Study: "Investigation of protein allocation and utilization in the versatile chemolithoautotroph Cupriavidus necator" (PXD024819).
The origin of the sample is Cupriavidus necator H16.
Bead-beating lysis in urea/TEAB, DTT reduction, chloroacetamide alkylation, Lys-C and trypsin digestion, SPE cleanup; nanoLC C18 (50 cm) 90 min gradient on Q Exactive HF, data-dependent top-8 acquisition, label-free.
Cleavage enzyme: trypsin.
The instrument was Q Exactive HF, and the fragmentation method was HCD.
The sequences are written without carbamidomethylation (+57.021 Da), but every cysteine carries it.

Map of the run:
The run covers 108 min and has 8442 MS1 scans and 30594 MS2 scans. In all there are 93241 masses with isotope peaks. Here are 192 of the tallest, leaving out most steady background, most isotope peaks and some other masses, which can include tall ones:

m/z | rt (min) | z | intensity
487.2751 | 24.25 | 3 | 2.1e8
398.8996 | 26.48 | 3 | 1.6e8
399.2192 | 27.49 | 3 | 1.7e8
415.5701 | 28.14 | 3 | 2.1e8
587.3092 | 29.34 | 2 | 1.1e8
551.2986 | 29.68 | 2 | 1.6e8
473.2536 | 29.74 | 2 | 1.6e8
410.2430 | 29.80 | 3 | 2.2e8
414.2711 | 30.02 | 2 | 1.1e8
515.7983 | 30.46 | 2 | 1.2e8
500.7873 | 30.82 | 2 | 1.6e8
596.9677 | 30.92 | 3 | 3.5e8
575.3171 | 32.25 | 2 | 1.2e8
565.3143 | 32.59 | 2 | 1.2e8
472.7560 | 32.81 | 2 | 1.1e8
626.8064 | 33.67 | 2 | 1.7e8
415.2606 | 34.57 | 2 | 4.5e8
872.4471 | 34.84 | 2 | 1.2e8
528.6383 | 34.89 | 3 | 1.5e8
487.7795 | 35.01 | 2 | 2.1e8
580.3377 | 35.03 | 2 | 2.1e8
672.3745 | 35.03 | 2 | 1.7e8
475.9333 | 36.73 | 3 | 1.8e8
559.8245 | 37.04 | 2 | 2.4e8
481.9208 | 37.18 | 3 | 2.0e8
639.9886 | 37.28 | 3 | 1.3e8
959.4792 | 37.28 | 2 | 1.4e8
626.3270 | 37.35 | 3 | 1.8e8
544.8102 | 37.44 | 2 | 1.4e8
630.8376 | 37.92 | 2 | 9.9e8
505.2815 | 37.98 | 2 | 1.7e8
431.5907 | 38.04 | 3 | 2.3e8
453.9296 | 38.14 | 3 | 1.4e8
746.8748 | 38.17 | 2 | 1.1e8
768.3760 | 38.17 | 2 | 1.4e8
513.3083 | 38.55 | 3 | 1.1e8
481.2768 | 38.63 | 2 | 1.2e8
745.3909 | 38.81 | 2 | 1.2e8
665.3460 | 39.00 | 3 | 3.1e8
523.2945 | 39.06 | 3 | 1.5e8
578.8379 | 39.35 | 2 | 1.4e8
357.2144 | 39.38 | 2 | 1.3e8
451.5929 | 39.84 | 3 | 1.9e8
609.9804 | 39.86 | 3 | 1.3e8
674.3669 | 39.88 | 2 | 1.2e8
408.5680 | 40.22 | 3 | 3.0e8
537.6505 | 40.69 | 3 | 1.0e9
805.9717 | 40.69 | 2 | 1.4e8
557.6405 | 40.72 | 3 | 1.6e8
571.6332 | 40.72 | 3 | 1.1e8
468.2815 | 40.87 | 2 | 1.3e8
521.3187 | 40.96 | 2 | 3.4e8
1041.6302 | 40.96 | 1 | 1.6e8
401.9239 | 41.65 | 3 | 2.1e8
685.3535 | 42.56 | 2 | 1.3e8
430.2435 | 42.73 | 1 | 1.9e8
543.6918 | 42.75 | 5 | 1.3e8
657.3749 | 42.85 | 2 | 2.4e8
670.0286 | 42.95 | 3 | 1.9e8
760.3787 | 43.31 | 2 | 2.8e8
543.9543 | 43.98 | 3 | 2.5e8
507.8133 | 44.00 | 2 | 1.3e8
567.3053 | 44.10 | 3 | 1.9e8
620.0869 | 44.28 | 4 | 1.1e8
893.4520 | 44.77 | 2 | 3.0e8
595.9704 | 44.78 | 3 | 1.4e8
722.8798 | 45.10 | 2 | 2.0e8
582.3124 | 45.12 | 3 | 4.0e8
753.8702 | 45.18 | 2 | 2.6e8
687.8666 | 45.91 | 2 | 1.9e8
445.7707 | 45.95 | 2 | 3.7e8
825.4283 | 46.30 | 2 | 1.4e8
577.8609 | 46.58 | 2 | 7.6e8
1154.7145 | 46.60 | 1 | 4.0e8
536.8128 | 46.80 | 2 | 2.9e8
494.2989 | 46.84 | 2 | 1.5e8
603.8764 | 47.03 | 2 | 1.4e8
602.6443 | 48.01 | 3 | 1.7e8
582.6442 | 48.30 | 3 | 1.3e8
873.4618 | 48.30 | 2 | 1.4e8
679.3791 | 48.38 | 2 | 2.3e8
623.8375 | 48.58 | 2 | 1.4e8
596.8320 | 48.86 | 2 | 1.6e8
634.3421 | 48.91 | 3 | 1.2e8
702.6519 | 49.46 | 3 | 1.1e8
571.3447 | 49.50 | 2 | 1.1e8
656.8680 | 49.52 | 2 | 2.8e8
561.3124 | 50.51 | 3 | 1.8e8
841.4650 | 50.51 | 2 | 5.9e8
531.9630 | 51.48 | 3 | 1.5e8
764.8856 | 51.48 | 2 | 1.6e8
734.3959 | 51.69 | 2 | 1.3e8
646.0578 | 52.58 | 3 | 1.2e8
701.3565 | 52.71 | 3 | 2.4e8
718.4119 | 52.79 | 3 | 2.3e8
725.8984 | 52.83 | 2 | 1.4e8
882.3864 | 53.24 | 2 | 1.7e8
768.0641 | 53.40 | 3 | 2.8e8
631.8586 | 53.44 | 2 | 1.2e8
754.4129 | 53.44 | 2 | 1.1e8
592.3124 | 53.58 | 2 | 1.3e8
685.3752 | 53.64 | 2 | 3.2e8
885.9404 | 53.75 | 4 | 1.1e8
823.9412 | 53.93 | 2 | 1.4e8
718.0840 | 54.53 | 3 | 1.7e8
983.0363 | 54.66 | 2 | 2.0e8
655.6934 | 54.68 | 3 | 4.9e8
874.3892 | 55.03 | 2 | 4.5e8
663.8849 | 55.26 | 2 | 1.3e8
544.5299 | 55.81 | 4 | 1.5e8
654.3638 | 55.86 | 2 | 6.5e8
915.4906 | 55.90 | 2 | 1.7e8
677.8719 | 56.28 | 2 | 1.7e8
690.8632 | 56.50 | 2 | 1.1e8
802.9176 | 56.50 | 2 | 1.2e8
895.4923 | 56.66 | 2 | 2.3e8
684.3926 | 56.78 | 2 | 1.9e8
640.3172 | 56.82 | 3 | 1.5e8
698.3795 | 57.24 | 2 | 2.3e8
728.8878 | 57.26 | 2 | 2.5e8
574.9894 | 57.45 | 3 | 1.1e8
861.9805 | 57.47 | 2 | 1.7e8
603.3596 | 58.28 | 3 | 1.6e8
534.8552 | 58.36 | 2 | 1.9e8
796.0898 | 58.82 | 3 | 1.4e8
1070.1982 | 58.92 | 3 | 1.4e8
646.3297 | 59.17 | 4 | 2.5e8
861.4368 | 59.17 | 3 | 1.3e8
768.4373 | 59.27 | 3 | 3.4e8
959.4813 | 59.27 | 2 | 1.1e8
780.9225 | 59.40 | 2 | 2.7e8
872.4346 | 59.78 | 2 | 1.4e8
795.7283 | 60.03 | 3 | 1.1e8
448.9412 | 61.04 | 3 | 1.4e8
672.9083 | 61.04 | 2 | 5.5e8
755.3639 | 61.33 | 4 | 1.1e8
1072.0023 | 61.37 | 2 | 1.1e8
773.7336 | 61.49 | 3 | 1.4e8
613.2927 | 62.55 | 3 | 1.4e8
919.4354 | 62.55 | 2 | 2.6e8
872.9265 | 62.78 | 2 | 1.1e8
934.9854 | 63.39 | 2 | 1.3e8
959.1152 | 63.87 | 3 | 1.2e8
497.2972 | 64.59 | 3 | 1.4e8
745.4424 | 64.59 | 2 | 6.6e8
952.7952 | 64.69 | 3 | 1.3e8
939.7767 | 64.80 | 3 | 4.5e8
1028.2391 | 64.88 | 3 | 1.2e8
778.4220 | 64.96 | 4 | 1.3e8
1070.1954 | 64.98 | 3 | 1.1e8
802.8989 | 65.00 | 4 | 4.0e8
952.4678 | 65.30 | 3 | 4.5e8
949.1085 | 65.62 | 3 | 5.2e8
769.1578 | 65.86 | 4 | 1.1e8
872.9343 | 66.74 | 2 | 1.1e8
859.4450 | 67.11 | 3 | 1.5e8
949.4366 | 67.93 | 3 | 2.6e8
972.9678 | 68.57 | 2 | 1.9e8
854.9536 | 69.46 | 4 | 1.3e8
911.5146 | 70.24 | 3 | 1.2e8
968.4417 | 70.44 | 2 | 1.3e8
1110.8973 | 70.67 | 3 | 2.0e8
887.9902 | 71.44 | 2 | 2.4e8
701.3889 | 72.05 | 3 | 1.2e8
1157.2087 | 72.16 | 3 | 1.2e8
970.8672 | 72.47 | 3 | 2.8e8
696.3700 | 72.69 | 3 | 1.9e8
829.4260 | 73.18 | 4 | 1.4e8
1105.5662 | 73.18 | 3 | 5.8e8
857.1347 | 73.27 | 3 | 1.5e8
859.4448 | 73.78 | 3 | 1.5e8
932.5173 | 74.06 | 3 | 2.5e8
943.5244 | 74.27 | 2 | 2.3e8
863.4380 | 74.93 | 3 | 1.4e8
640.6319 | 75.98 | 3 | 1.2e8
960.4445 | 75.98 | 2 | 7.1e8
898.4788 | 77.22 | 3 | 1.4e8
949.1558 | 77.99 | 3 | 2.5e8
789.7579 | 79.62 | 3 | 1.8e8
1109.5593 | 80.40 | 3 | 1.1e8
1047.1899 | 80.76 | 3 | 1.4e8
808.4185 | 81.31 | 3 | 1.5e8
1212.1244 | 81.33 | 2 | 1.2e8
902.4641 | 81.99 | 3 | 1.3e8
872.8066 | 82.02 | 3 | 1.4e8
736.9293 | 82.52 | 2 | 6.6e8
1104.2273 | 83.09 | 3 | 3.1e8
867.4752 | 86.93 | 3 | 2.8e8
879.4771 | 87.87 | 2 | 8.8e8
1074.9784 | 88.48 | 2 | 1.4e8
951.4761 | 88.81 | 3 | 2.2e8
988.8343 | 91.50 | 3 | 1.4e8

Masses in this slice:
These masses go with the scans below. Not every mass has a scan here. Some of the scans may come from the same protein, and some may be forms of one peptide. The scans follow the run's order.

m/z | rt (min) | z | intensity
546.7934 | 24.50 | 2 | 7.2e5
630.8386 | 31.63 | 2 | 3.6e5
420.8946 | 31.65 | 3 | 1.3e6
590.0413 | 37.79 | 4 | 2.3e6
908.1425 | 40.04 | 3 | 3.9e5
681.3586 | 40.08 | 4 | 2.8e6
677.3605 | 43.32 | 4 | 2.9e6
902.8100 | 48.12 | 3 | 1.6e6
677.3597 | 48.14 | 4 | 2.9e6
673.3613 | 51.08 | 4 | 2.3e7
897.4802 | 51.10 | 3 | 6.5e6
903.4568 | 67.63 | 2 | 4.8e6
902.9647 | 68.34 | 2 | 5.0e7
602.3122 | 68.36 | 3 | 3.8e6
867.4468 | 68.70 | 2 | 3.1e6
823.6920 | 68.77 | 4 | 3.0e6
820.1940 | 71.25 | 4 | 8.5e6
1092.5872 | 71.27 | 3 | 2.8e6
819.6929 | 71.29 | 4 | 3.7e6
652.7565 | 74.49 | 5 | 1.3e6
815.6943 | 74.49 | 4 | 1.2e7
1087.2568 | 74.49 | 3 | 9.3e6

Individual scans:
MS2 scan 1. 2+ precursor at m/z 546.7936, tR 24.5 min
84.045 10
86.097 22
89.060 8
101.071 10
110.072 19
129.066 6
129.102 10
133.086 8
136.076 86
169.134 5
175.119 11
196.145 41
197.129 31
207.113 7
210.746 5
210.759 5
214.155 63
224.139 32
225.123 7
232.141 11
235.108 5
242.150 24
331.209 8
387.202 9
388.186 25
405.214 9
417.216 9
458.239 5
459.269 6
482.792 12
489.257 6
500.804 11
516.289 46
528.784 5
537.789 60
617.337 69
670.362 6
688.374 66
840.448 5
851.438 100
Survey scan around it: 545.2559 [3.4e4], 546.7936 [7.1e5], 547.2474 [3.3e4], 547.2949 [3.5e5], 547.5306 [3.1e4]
Proposed peptide: QLYATGQVGR (99%)
Matched peaks: 175.119: y1, 232.141: y2, 331.209: y3, 459.269: y4, 516.289: y5, 617.337: y6, 688.374: y7, 851.438: y8, 242.150: b2, 405.214: b3, 670.362: y7-H2O, 417.216: y8-H2O^2, 224.139: b2-H2O, 225.123: b2-NH3, 387.202: b3-H2O, 388.186: b3-NH3, 458.239: b4-H2O, 101.071: a1, 214.155: a2, 537.789: precursor-H2O^2, 207.113: internal-YA-CO, 235.108: internal-YA, 84.045: Imm-Q-NH3, 86.097: Imm-L/I, 136.076: Imm-Y

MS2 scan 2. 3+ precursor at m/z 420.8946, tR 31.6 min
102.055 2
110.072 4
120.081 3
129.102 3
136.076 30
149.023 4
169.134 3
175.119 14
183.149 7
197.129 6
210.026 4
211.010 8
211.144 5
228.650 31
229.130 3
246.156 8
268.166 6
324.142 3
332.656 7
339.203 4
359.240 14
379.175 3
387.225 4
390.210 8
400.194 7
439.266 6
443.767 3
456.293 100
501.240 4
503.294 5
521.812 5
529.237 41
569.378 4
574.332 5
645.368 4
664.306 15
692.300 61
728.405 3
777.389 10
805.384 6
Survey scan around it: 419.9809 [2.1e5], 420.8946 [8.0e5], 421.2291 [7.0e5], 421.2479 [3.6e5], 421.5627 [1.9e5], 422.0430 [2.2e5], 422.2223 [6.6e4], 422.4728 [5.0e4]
Proposed peptide: ARGDEYLPLAR (99%)
Matched peaks: 175.119: y1, 246.156: y2, 359.240: y3, 456.293: y4, 228.650: y4^2, 569.378: y5, 400.194: b4, 529.237: b5, 692.300: b6, 805.384: b7, 229.130: y2-NH3, 439.266: y4-NH3, 501.240: a5, 664.306: a6, 777.389: a7, 183.149: internal-LP-CO, 211.144: internal-LP, 102.055: Imm-E, 136.076: Imm-Y

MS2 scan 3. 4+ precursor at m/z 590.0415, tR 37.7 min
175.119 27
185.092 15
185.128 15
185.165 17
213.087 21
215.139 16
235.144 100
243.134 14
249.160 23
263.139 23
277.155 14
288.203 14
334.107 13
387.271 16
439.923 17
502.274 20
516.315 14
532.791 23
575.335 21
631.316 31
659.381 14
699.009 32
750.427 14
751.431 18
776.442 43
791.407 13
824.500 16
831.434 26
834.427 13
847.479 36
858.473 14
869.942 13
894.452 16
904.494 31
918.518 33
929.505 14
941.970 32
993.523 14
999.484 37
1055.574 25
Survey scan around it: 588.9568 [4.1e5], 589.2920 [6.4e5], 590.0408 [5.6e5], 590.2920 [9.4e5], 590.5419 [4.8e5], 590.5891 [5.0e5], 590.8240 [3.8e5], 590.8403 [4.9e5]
Proposed peptide: VYPN[Deamidated]GSADVNHFHAAGGAGFVIR (90%)
Matched peaks: 175.119: y1, 288.203: y2, 387.271: y3, 776.442: y8, 847.479: y9, 918.518: y10, 1055.574: y11, 834.427: y16^2, 869.942: y17^2, 941.970: y19^2, 999.484: y20^2, 699.009: y21^3, 263.139: b2, 235.144: a2, 185.092: internal-PN[Deamidated]-CO, 213.087: internal-PN[Deamidated]

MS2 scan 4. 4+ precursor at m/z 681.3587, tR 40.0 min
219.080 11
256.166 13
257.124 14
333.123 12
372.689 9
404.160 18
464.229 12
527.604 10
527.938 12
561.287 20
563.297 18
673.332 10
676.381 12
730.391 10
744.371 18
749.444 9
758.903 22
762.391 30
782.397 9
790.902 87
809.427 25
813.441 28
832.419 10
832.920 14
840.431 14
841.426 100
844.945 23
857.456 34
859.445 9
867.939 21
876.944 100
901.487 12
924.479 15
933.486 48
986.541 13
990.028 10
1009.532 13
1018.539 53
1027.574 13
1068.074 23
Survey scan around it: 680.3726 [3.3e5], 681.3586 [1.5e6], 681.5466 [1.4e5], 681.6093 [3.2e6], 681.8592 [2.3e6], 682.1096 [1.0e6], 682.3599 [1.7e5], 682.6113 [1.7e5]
Proposed peptide: AIANAM[Oxidation]VGLLATGGSTNHTIHLVAM[Oxidation]AR (99%)
Matched peaks: 464.229: y4, 563.297: y5, 676.381: y6, 813.441: y7, 1027.574: y9, 762.391: y14^2, 790.902: y15^2, 527.604: y15^3, 841.426: y16^2, 561.287: y16^3, 876.944: y17^2, 933.486: y18^2, 990.028: y19^2, 1018.539: y20^2, 1068.074: y21^2, 256.166: b3, 744.371: b8, 857.456: b9, 749.444: y7-CH4SO, 730.391: y14-CH4SO^2, 758.903: y15-CH4SO^2, 809.427: y16-CH4SO^2, 832.419: y16-H2O^2, 832.920: y16-NH3^2, 844.945: y17-CH4SO^2, 867.939: y17-H2O^2, 901.487: y18-CH4SO^2, 924.479: y18-H2O^2, 986.541: y20-CH4SO^2, 1009.532: y20-H2O^2, 840.431: b9-NH3, 219.080: internal-AM[Oxidation], 257.124: internal-ANA, 333.123: internal-NAM[Oxidation], 404.160: internal-ANAM[Oxidation], 527.938: y15^3 M+1

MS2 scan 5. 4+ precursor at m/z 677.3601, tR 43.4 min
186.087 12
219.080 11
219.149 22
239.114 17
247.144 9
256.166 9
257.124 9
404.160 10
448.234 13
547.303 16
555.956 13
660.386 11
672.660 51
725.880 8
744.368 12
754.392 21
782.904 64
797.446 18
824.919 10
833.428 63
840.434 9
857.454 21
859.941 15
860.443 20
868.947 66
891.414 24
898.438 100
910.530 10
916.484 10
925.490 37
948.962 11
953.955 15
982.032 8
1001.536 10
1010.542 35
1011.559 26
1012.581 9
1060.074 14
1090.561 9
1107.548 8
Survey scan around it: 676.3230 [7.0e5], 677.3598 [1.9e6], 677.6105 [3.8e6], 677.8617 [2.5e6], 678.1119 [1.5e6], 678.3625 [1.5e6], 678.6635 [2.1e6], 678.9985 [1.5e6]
Against scan 4, this peptide measures about 15.99 Da lighter. Recurring here: that scan's b3, b8 and b9. Shifted by that mass, divided by the ion's charge: that scan's y4 to 448.234, y5 to 547.303, y6 to 660.386, y7 to 797.446, y14^2 to 754.392.
Proposed peptide: AIANAM[Oxidation]VGLLATGGSTNHTIHLVAMAR (99%)
Matched peaks: 448.234: y4, 547.303: y5, 660.386: y6, 797.446: y7, 910.530: y8, 725.880: y13^2, 754.392: y14^2, 782.904: y15^2, 833.428: y16^2, 555.956: y16^3, 868.947: y17^2, 925.490: y18^2, 982.032: y19^2, 1010.542: y20^2, 1060.074: y21^2, 256.166: b3, 744.368: b8, 857.454: b9, 824.919: y16-NH3^2, 859.941: y17-H2O^2, 916.484: y18-H2O^2, 1001.536: y20-H2O^2, 840.434: b9-NH3, 186.087: internal-AN, 219.080: internal-AM[Oxidation], 239.114: internal-HT, 257.124: internal-ANA, 404.160: internal-ANAM[Oxidation], 860.443: y17-H2O^2 M+1

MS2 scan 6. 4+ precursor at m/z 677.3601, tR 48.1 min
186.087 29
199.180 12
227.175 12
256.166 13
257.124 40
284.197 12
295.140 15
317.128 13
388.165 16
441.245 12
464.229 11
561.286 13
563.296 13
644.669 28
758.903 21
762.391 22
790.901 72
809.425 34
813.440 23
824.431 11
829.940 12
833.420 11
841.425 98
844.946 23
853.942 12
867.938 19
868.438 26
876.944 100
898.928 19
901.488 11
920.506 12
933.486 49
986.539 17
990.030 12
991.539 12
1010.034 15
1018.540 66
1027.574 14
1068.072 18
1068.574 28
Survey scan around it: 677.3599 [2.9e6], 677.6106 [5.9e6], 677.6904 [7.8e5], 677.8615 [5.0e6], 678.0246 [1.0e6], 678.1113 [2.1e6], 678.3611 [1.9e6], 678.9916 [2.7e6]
Relative to scan 4, the neutral mass is about 15.99 Da lighter. The peaks in common include scan 4's y15^2, y16^2, y16^3, y17^2, y18^2, y19^2, y20^2 and y21^2.
Proposed peptide: AIANAMVGLLATGGSTNHTIHLVAM[Oxidation]AR (99%)
Matched peaks: 464.229: y4, 563.296: y5, 813.440: y7, 1027.574: y9, 762.391: y14^2, 790.901: y15^2, 841.425: y16^2, 561.286: y16^3, 876.944: y17^2, 933.486: y18^2, 990.030: y19^2, 1018.540: y20^2, 1068.072: y21^2, 256.166: b3, 441.245: b5, 758.903: y15-CH4SO^2, 809.425: y16-CH4SO^2, 844.946: y17-CH4SO^2, 867.938: y17-H2O^2, 868.438: y17-NH3^2, 901.488: y18-CH4SO^2, 986.539: y20-CH4SO^2, 1010.034: y20-NH3^2, 824.431: b9-NH3, 186.087: internal-AN, 199.180: internal-LL-CO, 227.175: internal-LL, 257.124: internal-ANA, 284.197: internal-GLL, 317.128: internal-NAM, 388.165: internal-ANAM, 1068.574: y21^2 M+1

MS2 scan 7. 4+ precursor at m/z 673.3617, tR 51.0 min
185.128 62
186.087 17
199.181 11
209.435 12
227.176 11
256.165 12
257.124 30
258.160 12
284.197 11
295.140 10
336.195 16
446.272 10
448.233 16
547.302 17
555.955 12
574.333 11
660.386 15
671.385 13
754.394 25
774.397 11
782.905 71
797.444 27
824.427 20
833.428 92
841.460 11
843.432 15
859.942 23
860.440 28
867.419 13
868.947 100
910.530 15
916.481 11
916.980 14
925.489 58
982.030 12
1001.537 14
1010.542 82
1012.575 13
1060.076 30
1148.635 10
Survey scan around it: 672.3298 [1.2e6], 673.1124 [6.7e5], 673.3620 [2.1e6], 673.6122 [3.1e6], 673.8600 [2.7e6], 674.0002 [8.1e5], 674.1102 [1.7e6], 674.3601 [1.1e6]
Against scan 5, this peptide measures about 15.99 Da lighter. Recurring here: scan 5's y15^2, y16^2, y16^3, y17^2, y18^2, y19^2, y20^2 and y21^2. Moved by the same mass: that scan's b9 to 841.460.
Proposed peptide: AIANAMVGLLATGGSTNHTIHLVAMAR (99%)
Matched peaks: 448.233: y4, 547.302: y5, 660.386: y6, 797.444: y7, 910.530: y8, 1148.635: y10, 754.394: y14^2, 782.905: y15^2, 833.428: y16^2, 555.955: y16^3, 868.947: y17^2, 925.489: y18^2, 982.030: y19^2, 1010.542: y20^2, 1060.076: y21^2, 185.128: b2, 256.165: b3, 841.460: b9, 774.397: y15-NH3^2, 859.942: y17-H2O^2, 860.440: y17-NH3^2, 916.481: y18-H2O^2, 916.980: y18-NH3^2, 1001.537: y20-H2O^2, 824.427: b9-NH3, 186.087: internal-AN, 199.181: internal-LL-CO, 227.176: internal-LL, 257.124: internal-ANA, 284.197: internal-GLL

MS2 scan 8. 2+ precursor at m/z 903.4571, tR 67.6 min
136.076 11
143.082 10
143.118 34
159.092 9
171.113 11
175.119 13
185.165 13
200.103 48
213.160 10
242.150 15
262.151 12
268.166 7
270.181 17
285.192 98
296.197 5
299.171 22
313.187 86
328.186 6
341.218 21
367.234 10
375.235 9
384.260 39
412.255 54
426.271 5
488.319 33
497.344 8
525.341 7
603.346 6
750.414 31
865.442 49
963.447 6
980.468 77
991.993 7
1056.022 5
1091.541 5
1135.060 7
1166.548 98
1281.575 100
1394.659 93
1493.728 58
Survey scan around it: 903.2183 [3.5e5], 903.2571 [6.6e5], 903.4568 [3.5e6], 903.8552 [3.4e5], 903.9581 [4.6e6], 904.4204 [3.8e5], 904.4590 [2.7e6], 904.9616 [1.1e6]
Proposed peptide: AAGIVIDWN[Deamidated]DFDLLSR (99%)
Matched peaks: 175.119: y1, 262.151: y2, 375.235: y3, 488.319: y4, 603.346: y5, 750.414: y6, 865.442: y7, 980.468: y8, 1166.548: y9, 1281.575: y10, 1394.659: y11, 1493.728: y12, 143.082: b2, 200.103: b3, 313.187: b4, 412.255: b5, 525.341: b6, 963.447: y8-NH3, 285.192: a4, 384.260: a5, 497.344: a6, 143.118: internal-GI-CO, 171.113: internal-GI, 185.165: internal-IV-CO, 213.160: internal-IV, 242.150: internal-AGI, 270.181: internal-GIV, 328.186: internal-VID, 341.218: internal-AGIV, 159.092: Imm-W

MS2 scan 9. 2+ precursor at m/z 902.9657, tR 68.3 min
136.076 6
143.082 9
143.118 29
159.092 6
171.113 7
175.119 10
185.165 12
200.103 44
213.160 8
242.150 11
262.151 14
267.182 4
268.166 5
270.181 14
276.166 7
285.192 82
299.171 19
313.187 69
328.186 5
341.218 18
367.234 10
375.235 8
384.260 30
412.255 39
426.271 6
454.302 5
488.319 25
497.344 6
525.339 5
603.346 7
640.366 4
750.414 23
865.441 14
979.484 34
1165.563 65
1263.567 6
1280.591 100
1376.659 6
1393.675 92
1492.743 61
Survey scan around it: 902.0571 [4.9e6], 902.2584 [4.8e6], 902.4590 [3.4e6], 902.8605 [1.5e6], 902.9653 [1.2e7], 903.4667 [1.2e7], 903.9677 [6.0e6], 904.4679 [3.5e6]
Against scan 8, the neutral mass is about 0.98 Da lighter. The peaks in common include scan 8's b6, y1, y2, y3, y4, y5, y6 and y7. Moved by the same mass: that scan's y8 to 979.484, y9 to 1165.563, y10 to 1280.591, y11 to 1393.675, y12 to 1492.743.
Proposed peptide: AAGIVIDWNDFDLLSR (99%)
Matched peaks: 175.119: y1, 262.151: y2, 375.235: y3, 488.319: y4, 603.346: y5, 750.414: y6, 865.441: y7, 979.484: y8, 1165.563: y9, 1280.591: y10, 1393.675: y11, 1492.743: y12, 143.082: b2, 200.103: b3, 313.187: b4, 412.255: b5, 525.339: b6, 640.366: b7, 1263.567: y10-NH3, 1376.659: y11-NH3, 285.192: a4, 384.260: a5, 497.344: a6, 143.118: internal-GI-CO, 171.113: internal-GI, 185.165: internal-IV-CO, 213.160: internal-IV, 242.150: internal-AGI, 270.181: internal-GIV, 328.186: internal-VID, 341.218: internal-AGIV, 159.092: Imm-W

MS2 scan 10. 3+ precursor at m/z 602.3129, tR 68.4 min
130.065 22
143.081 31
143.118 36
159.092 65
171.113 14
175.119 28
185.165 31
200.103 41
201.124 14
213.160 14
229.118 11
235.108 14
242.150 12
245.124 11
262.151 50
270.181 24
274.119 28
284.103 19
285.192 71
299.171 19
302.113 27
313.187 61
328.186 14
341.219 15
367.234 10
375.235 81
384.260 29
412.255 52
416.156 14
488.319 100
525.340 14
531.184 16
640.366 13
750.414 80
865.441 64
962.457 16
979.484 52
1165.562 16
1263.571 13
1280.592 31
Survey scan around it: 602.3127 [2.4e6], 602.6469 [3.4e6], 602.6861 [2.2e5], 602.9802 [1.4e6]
The same neutral mass as scan 9, at another charge and at about the same time. Recurring here: scan 9's y2, y3, y4, y6, y7, y8, y9 and y10.
Proposed peptide: AAGIVIDWNDFDLLSR (99%)
Matched peaks: 175.119: y1, 262.151: y2, 375.235: y3, 488.319: y4, 750.414: y6, 865.441: y7, 979.484: y8, 1165.562: y9, 1280.592: y10, 143.081: b2, 200.103: b3, 313.187: b4, 412.255: b5, 525.340: b6, 640.366: b7, 245.124: y2-NH3, 962.457: y8-NH3, 1263.571: y10-NH3, 285.192: a4, 384.260: a5, 143.118: internal-GI-CO, 171.113: internal-GI, 185.165: internal-IV-CO, 201.124: internal-LS, 213.160: internal-IV, 229.118: internal-ID, 242.150: internal-AGI, 270.181: internal-GIV, 274.119: internal-DW-CO, 302.113: internal-DW, 328.186: internal-VID, 341.219: internal-AGIV, 416.156: internal-DWN, 531.184: internal-DWND, 159.092: Imm-W

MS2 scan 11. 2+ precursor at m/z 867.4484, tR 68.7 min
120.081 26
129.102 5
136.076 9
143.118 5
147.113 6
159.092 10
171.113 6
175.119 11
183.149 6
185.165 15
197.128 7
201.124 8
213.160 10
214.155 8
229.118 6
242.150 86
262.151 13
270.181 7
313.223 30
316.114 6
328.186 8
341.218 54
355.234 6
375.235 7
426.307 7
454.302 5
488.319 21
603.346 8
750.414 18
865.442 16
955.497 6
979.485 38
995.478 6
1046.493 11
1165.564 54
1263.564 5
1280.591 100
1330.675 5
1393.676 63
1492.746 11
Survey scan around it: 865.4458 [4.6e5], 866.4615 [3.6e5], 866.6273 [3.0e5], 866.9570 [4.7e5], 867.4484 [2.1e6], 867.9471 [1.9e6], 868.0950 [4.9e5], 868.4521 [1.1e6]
Compared with scan 9, this peptide measures about 71.03 Da lighter. Shared peaks include that scan's y5, y6, y7, y8, y9, y10, y11 and y12. Shifted by that mass: scan 9's b4 to 242.150 (b3 here), b5 to 341.218 (b4 here), b6 to 454.302 (b5 here).
Proposed peptide: AGIVIDWNDFDLLSR (99%)
Matched peaks: 175.119: y1, 262.151: y2, 375.235: y3, 488.319: y4, 603.346: y5, 750.414: y6, 865.442: y7, 979.485: y8, 1165.564: y9, 1280.591: y10, 1393.676: y11, 1492.746: y12, 242.150: b3, 341.218: b4, 454.302: b5, 1263.564: y10-NH3, 214.155: a3, 313.223: a4, 426.307: a5, 143.118: internal-GI-CO, 171.113: internal-GI, 185.165: internal-IV-CO, 201.124: internal-LS, 213.160: internal-IV, 229.118: internal-ID, 270.181: internal-GIV, 328.186: internal-VID, 120.081: Imm-F, 159.092: Imm-W

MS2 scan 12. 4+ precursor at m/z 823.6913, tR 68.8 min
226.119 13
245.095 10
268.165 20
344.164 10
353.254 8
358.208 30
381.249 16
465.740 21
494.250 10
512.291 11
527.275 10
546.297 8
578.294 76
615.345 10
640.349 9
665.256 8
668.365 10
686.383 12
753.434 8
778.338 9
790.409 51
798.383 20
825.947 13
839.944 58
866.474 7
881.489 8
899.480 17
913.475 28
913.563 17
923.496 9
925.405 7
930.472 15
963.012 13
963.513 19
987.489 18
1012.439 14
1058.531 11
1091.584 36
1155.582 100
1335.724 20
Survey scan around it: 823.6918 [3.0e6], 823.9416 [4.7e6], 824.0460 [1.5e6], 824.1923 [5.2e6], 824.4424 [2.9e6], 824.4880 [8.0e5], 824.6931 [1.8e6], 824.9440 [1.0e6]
Proposed peptide: IVPGLLM[Oxidation]GALQFGHLPMVFVPAGPM[Oxidation]ASGLPNK (35%); else IVPGLLMGALQFGHLPM[Oxidation]VFVPAGPM[Oxidation]ASGLPNK (25%); else other (40%)
The peaks do not settle the modification site.
Matched peaks, assuming the first: 358.208: y3, 615.345: y6, 686.383: y7, 930.472: y9, 465.740: y9^2, 987.489: y10, 494.250: y10^2, 1058.531: y11, 1155.582: y12, 578.294: y12^2, 866.474: y9-CH4SO, 923.496: y10-CH4SO, 1091.584: y12-CH4SO, 546.297: y12-CH4SO^2, 226.119: internal-PAG, 268.165: internal-PGL, 381.249: internal-PGLL

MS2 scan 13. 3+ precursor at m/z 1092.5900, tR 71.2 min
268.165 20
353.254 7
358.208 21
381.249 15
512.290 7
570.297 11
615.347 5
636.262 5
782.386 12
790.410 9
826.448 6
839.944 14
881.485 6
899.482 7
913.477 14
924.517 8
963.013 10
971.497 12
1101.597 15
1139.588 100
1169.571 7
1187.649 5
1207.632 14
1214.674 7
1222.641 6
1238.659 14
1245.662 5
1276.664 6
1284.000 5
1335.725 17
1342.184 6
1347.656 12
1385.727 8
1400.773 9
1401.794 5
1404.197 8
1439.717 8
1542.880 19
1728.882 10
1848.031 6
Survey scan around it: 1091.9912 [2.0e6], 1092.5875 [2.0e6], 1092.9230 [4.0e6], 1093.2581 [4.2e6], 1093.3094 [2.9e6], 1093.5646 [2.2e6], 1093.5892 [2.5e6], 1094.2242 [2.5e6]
Proposed peptide: IVPGLLMGALQFGHLPM[Oxidation]VFVPAGPMASGLPNK (90%)
Matched peaks: 358.208: y3, 615.347: y6, 971.497: y10, 1139.588: y12, 570.297: y12^2, 1238.659: y13, 1385.727: y14, 1728.882: y17, 1276.664: y25^2, 1342.184: y26^2, 268.165: internal-PGL, 381.249: internal-PGLL, 512.290: internal-PGLLM

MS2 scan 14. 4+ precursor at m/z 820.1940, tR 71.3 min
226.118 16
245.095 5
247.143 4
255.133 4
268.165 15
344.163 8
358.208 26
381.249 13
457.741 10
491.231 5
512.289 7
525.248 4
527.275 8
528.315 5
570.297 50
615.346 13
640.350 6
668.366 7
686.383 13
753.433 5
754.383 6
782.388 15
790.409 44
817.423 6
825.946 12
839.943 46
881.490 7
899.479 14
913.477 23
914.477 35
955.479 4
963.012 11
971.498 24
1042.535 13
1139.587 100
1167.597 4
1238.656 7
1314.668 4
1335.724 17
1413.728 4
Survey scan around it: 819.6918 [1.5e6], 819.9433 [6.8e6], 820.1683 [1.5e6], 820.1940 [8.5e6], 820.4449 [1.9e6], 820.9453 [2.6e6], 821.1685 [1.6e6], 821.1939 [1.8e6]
Proposed peptide: IVPGLLM[Oxidation]GALQFGHLPMVFVPAGPMASGLPNK as its M+2 isotope (60%); else IVPGLLMGALQFGHLPM[Oxidation]VFVPAGPMASGLPNK as its M+2 isotope (25%)
The peaks do not settle the modification site.
Matched peaks, assuming the first: 358.208: y3, 528.315: y5, 615.346: y6, 686.383: y7, 817.423: y8, 914.477: y9, 457.741: y9^2, 971.498: y10, 1042.535: y11, 1139.587: y12, 570.297: y12^2, 1238.656: y13, 668.366: y7-H2O, 226.118: internal-PAG, 247.143: internal-VF, 268.165: internal-PGL, 381.249: internal-PGLL, 525.248: internal-PAGPMA

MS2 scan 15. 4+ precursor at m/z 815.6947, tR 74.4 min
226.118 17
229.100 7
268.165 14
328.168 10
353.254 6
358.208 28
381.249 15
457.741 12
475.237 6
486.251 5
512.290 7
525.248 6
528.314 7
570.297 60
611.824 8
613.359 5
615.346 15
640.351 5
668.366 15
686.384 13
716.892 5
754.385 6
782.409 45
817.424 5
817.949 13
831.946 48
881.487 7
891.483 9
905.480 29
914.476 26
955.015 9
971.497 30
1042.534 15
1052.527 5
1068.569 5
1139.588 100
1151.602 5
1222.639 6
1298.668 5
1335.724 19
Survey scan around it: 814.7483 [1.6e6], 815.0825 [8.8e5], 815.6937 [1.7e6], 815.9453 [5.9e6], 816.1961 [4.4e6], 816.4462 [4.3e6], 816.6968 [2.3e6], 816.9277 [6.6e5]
Relative to scan 13, the neutral mass is about 16.00 Da lighter. The peaks in common include that scan's y3, y6, y10, y12 and y12^2.
Proposed peptide: IVPGLLMGALQFGHLPMVFVPAGPMASGLPNK (90%)
Matched peaks: 358.208: y3, 528.314: y5, 615.346: y6, 686.384: y7, 817.424: y8, 914.476: y9, 457.741: y9^2, 971.497: y10, 486.251: y10^2, 1042.534: y11, 1139.588: y12, 570.297: y12^2, 668.366: y7-H2O, 226.118: internal-PAG, 229.100: internal-PM, 268.165: internal-PGL, 328.168: internal-PMV, 381.249: internal-PGLL, 475.237: internal-PMVF, 512.290: internal-PGLLM, 525.248: internal-PAGPMA

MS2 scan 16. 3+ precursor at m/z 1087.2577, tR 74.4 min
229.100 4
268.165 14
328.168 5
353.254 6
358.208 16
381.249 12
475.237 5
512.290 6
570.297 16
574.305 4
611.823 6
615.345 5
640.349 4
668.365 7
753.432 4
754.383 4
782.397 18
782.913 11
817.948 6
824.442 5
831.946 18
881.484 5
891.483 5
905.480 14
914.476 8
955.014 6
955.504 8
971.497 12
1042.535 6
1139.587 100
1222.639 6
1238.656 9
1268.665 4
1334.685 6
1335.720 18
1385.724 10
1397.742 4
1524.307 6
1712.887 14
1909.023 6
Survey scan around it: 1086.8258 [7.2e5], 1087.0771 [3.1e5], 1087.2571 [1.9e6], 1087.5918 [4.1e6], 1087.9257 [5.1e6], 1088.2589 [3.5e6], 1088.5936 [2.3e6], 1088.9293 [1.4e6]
The same neutral mass as scan 15, at another charge and at about the same time. Shared peaks include that scan's y3, y6, y9, y10, y11, y12 and y12^2.
Proposed peptide: IVPGLLMGALQFGHLPMVFVPAGPMASGLPNK (90%)
Matched peaks: 358.208: y3, 615.345: y6, 914.476: y9, 971.497: y10, 1042.535: y11, 1139.587: y12, 570.297: y12^2, 1238.656: y13, 1385.724: y14, 1712.887: y17, 1268.665: y25^2, 1524.307: y30^2, 229.100: internal-PM, 268.165: internal-PGL, 328.168: internal-PMV, 381.249: internal-PGLL, 475.237: internal-PMVF, 512.290: internal-PGLLM, 574.305: internal-PMVFV

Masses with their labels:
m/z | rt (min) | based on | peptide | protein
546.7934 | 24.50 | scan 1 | QLYATGQVGR | edd1
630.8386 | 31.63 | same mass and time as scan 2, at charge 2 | ARGDEYLPLAR | edd1
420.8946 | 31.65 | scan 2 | ARGDEYLPLAR | edd1
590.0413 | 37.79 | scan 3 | VYPN[Deamidated]GSADVNHFHAAGGAGFVIR | edd1
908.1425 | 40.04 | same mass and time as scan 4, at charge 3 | AIANAM[Oxidation]VGLLATGGSTNHTIHLVAM[Oxidation]AR | edd1
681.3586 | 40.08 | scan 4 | AIANAM[Oxidation]VGLLATGGSTNHTIHLVAM[Oxidation]AR | edd1
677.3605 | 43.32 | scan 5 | AIANAM[Oxidation]VGLLATGGSTNHTIHLVAMAR | edd1
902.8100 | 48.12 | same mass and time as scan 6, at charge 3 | AIANAMVGLLATGGSTNHTIHLVAM[Oxidation]AR | edd1
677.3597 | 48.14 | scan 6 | AIANAMVGLLATGGSTNHTIHLVAM[Oxidation]AR | edd1
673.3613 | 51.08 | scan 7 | AIANAMVGLLATGGSTNHTIHLVAMAR | edd1
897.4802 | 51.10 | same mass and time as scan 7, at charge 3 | AIANAMVGLLATGGSTNHTIHLVAMAR | edd1
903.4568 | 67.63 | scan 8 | AAGIVIDWN[Deamidated]DFDLLSR | edd1
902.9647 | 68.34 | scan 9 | AAGIVIDWNDFDLLSR | edd1
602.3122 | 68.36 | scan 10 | AAGIVIDWNDFDLLSR | edd1
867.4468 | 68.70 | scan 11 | AGIVIDWNDFDLLSR | edd1
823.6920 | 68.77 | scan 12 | IVPGLLM[Oxidation]GALQFGHLPMVFVPAGPM[Oxidation]ASGLPNK (only a guess) | edd1, if the peptide is right
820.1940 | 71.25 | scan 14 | IVPGLLM[Oxidation]GALQFGHLPMVFVPAGPMASGLPNK as its M+2 isotope (site uncertain) | edd1
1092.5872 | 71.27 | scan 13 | IVPGLLMGALQFGHLPM[Oxidation]VFVPAGPMASGLPNK | edd1
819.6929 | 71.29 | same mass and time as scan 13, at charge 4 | IVPGLLMGALQFGHLPM[Oxidation]VFVPAGPMASGLPNK | edd1
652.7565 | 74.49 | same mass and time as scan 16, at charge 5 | IVPGLLMGALQFGHLPMVFVPAGPMASGLPNK | edd1
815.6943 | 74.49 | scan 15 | IVPGLLMGALQFGHLPMVFVPAGPMASGLPNK | edd1
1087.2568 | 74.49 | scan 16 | IVPGLLMGALQFGHLPMVFVPAGPMASGLPNK | edd1

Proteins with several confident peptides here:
- Scans 1, 2, 3, 4, 5, 6, 7, 8, 9, 10, 11, 13, 14, 15 and 16: 7 peptides of Phosphogluconate dehydratase (edd1, Q0KCF2). These scans cover residues 161-192, 199-208, 274-284, 290-332 and 340-362 of its 631 residues. Scan 12 may belong here too.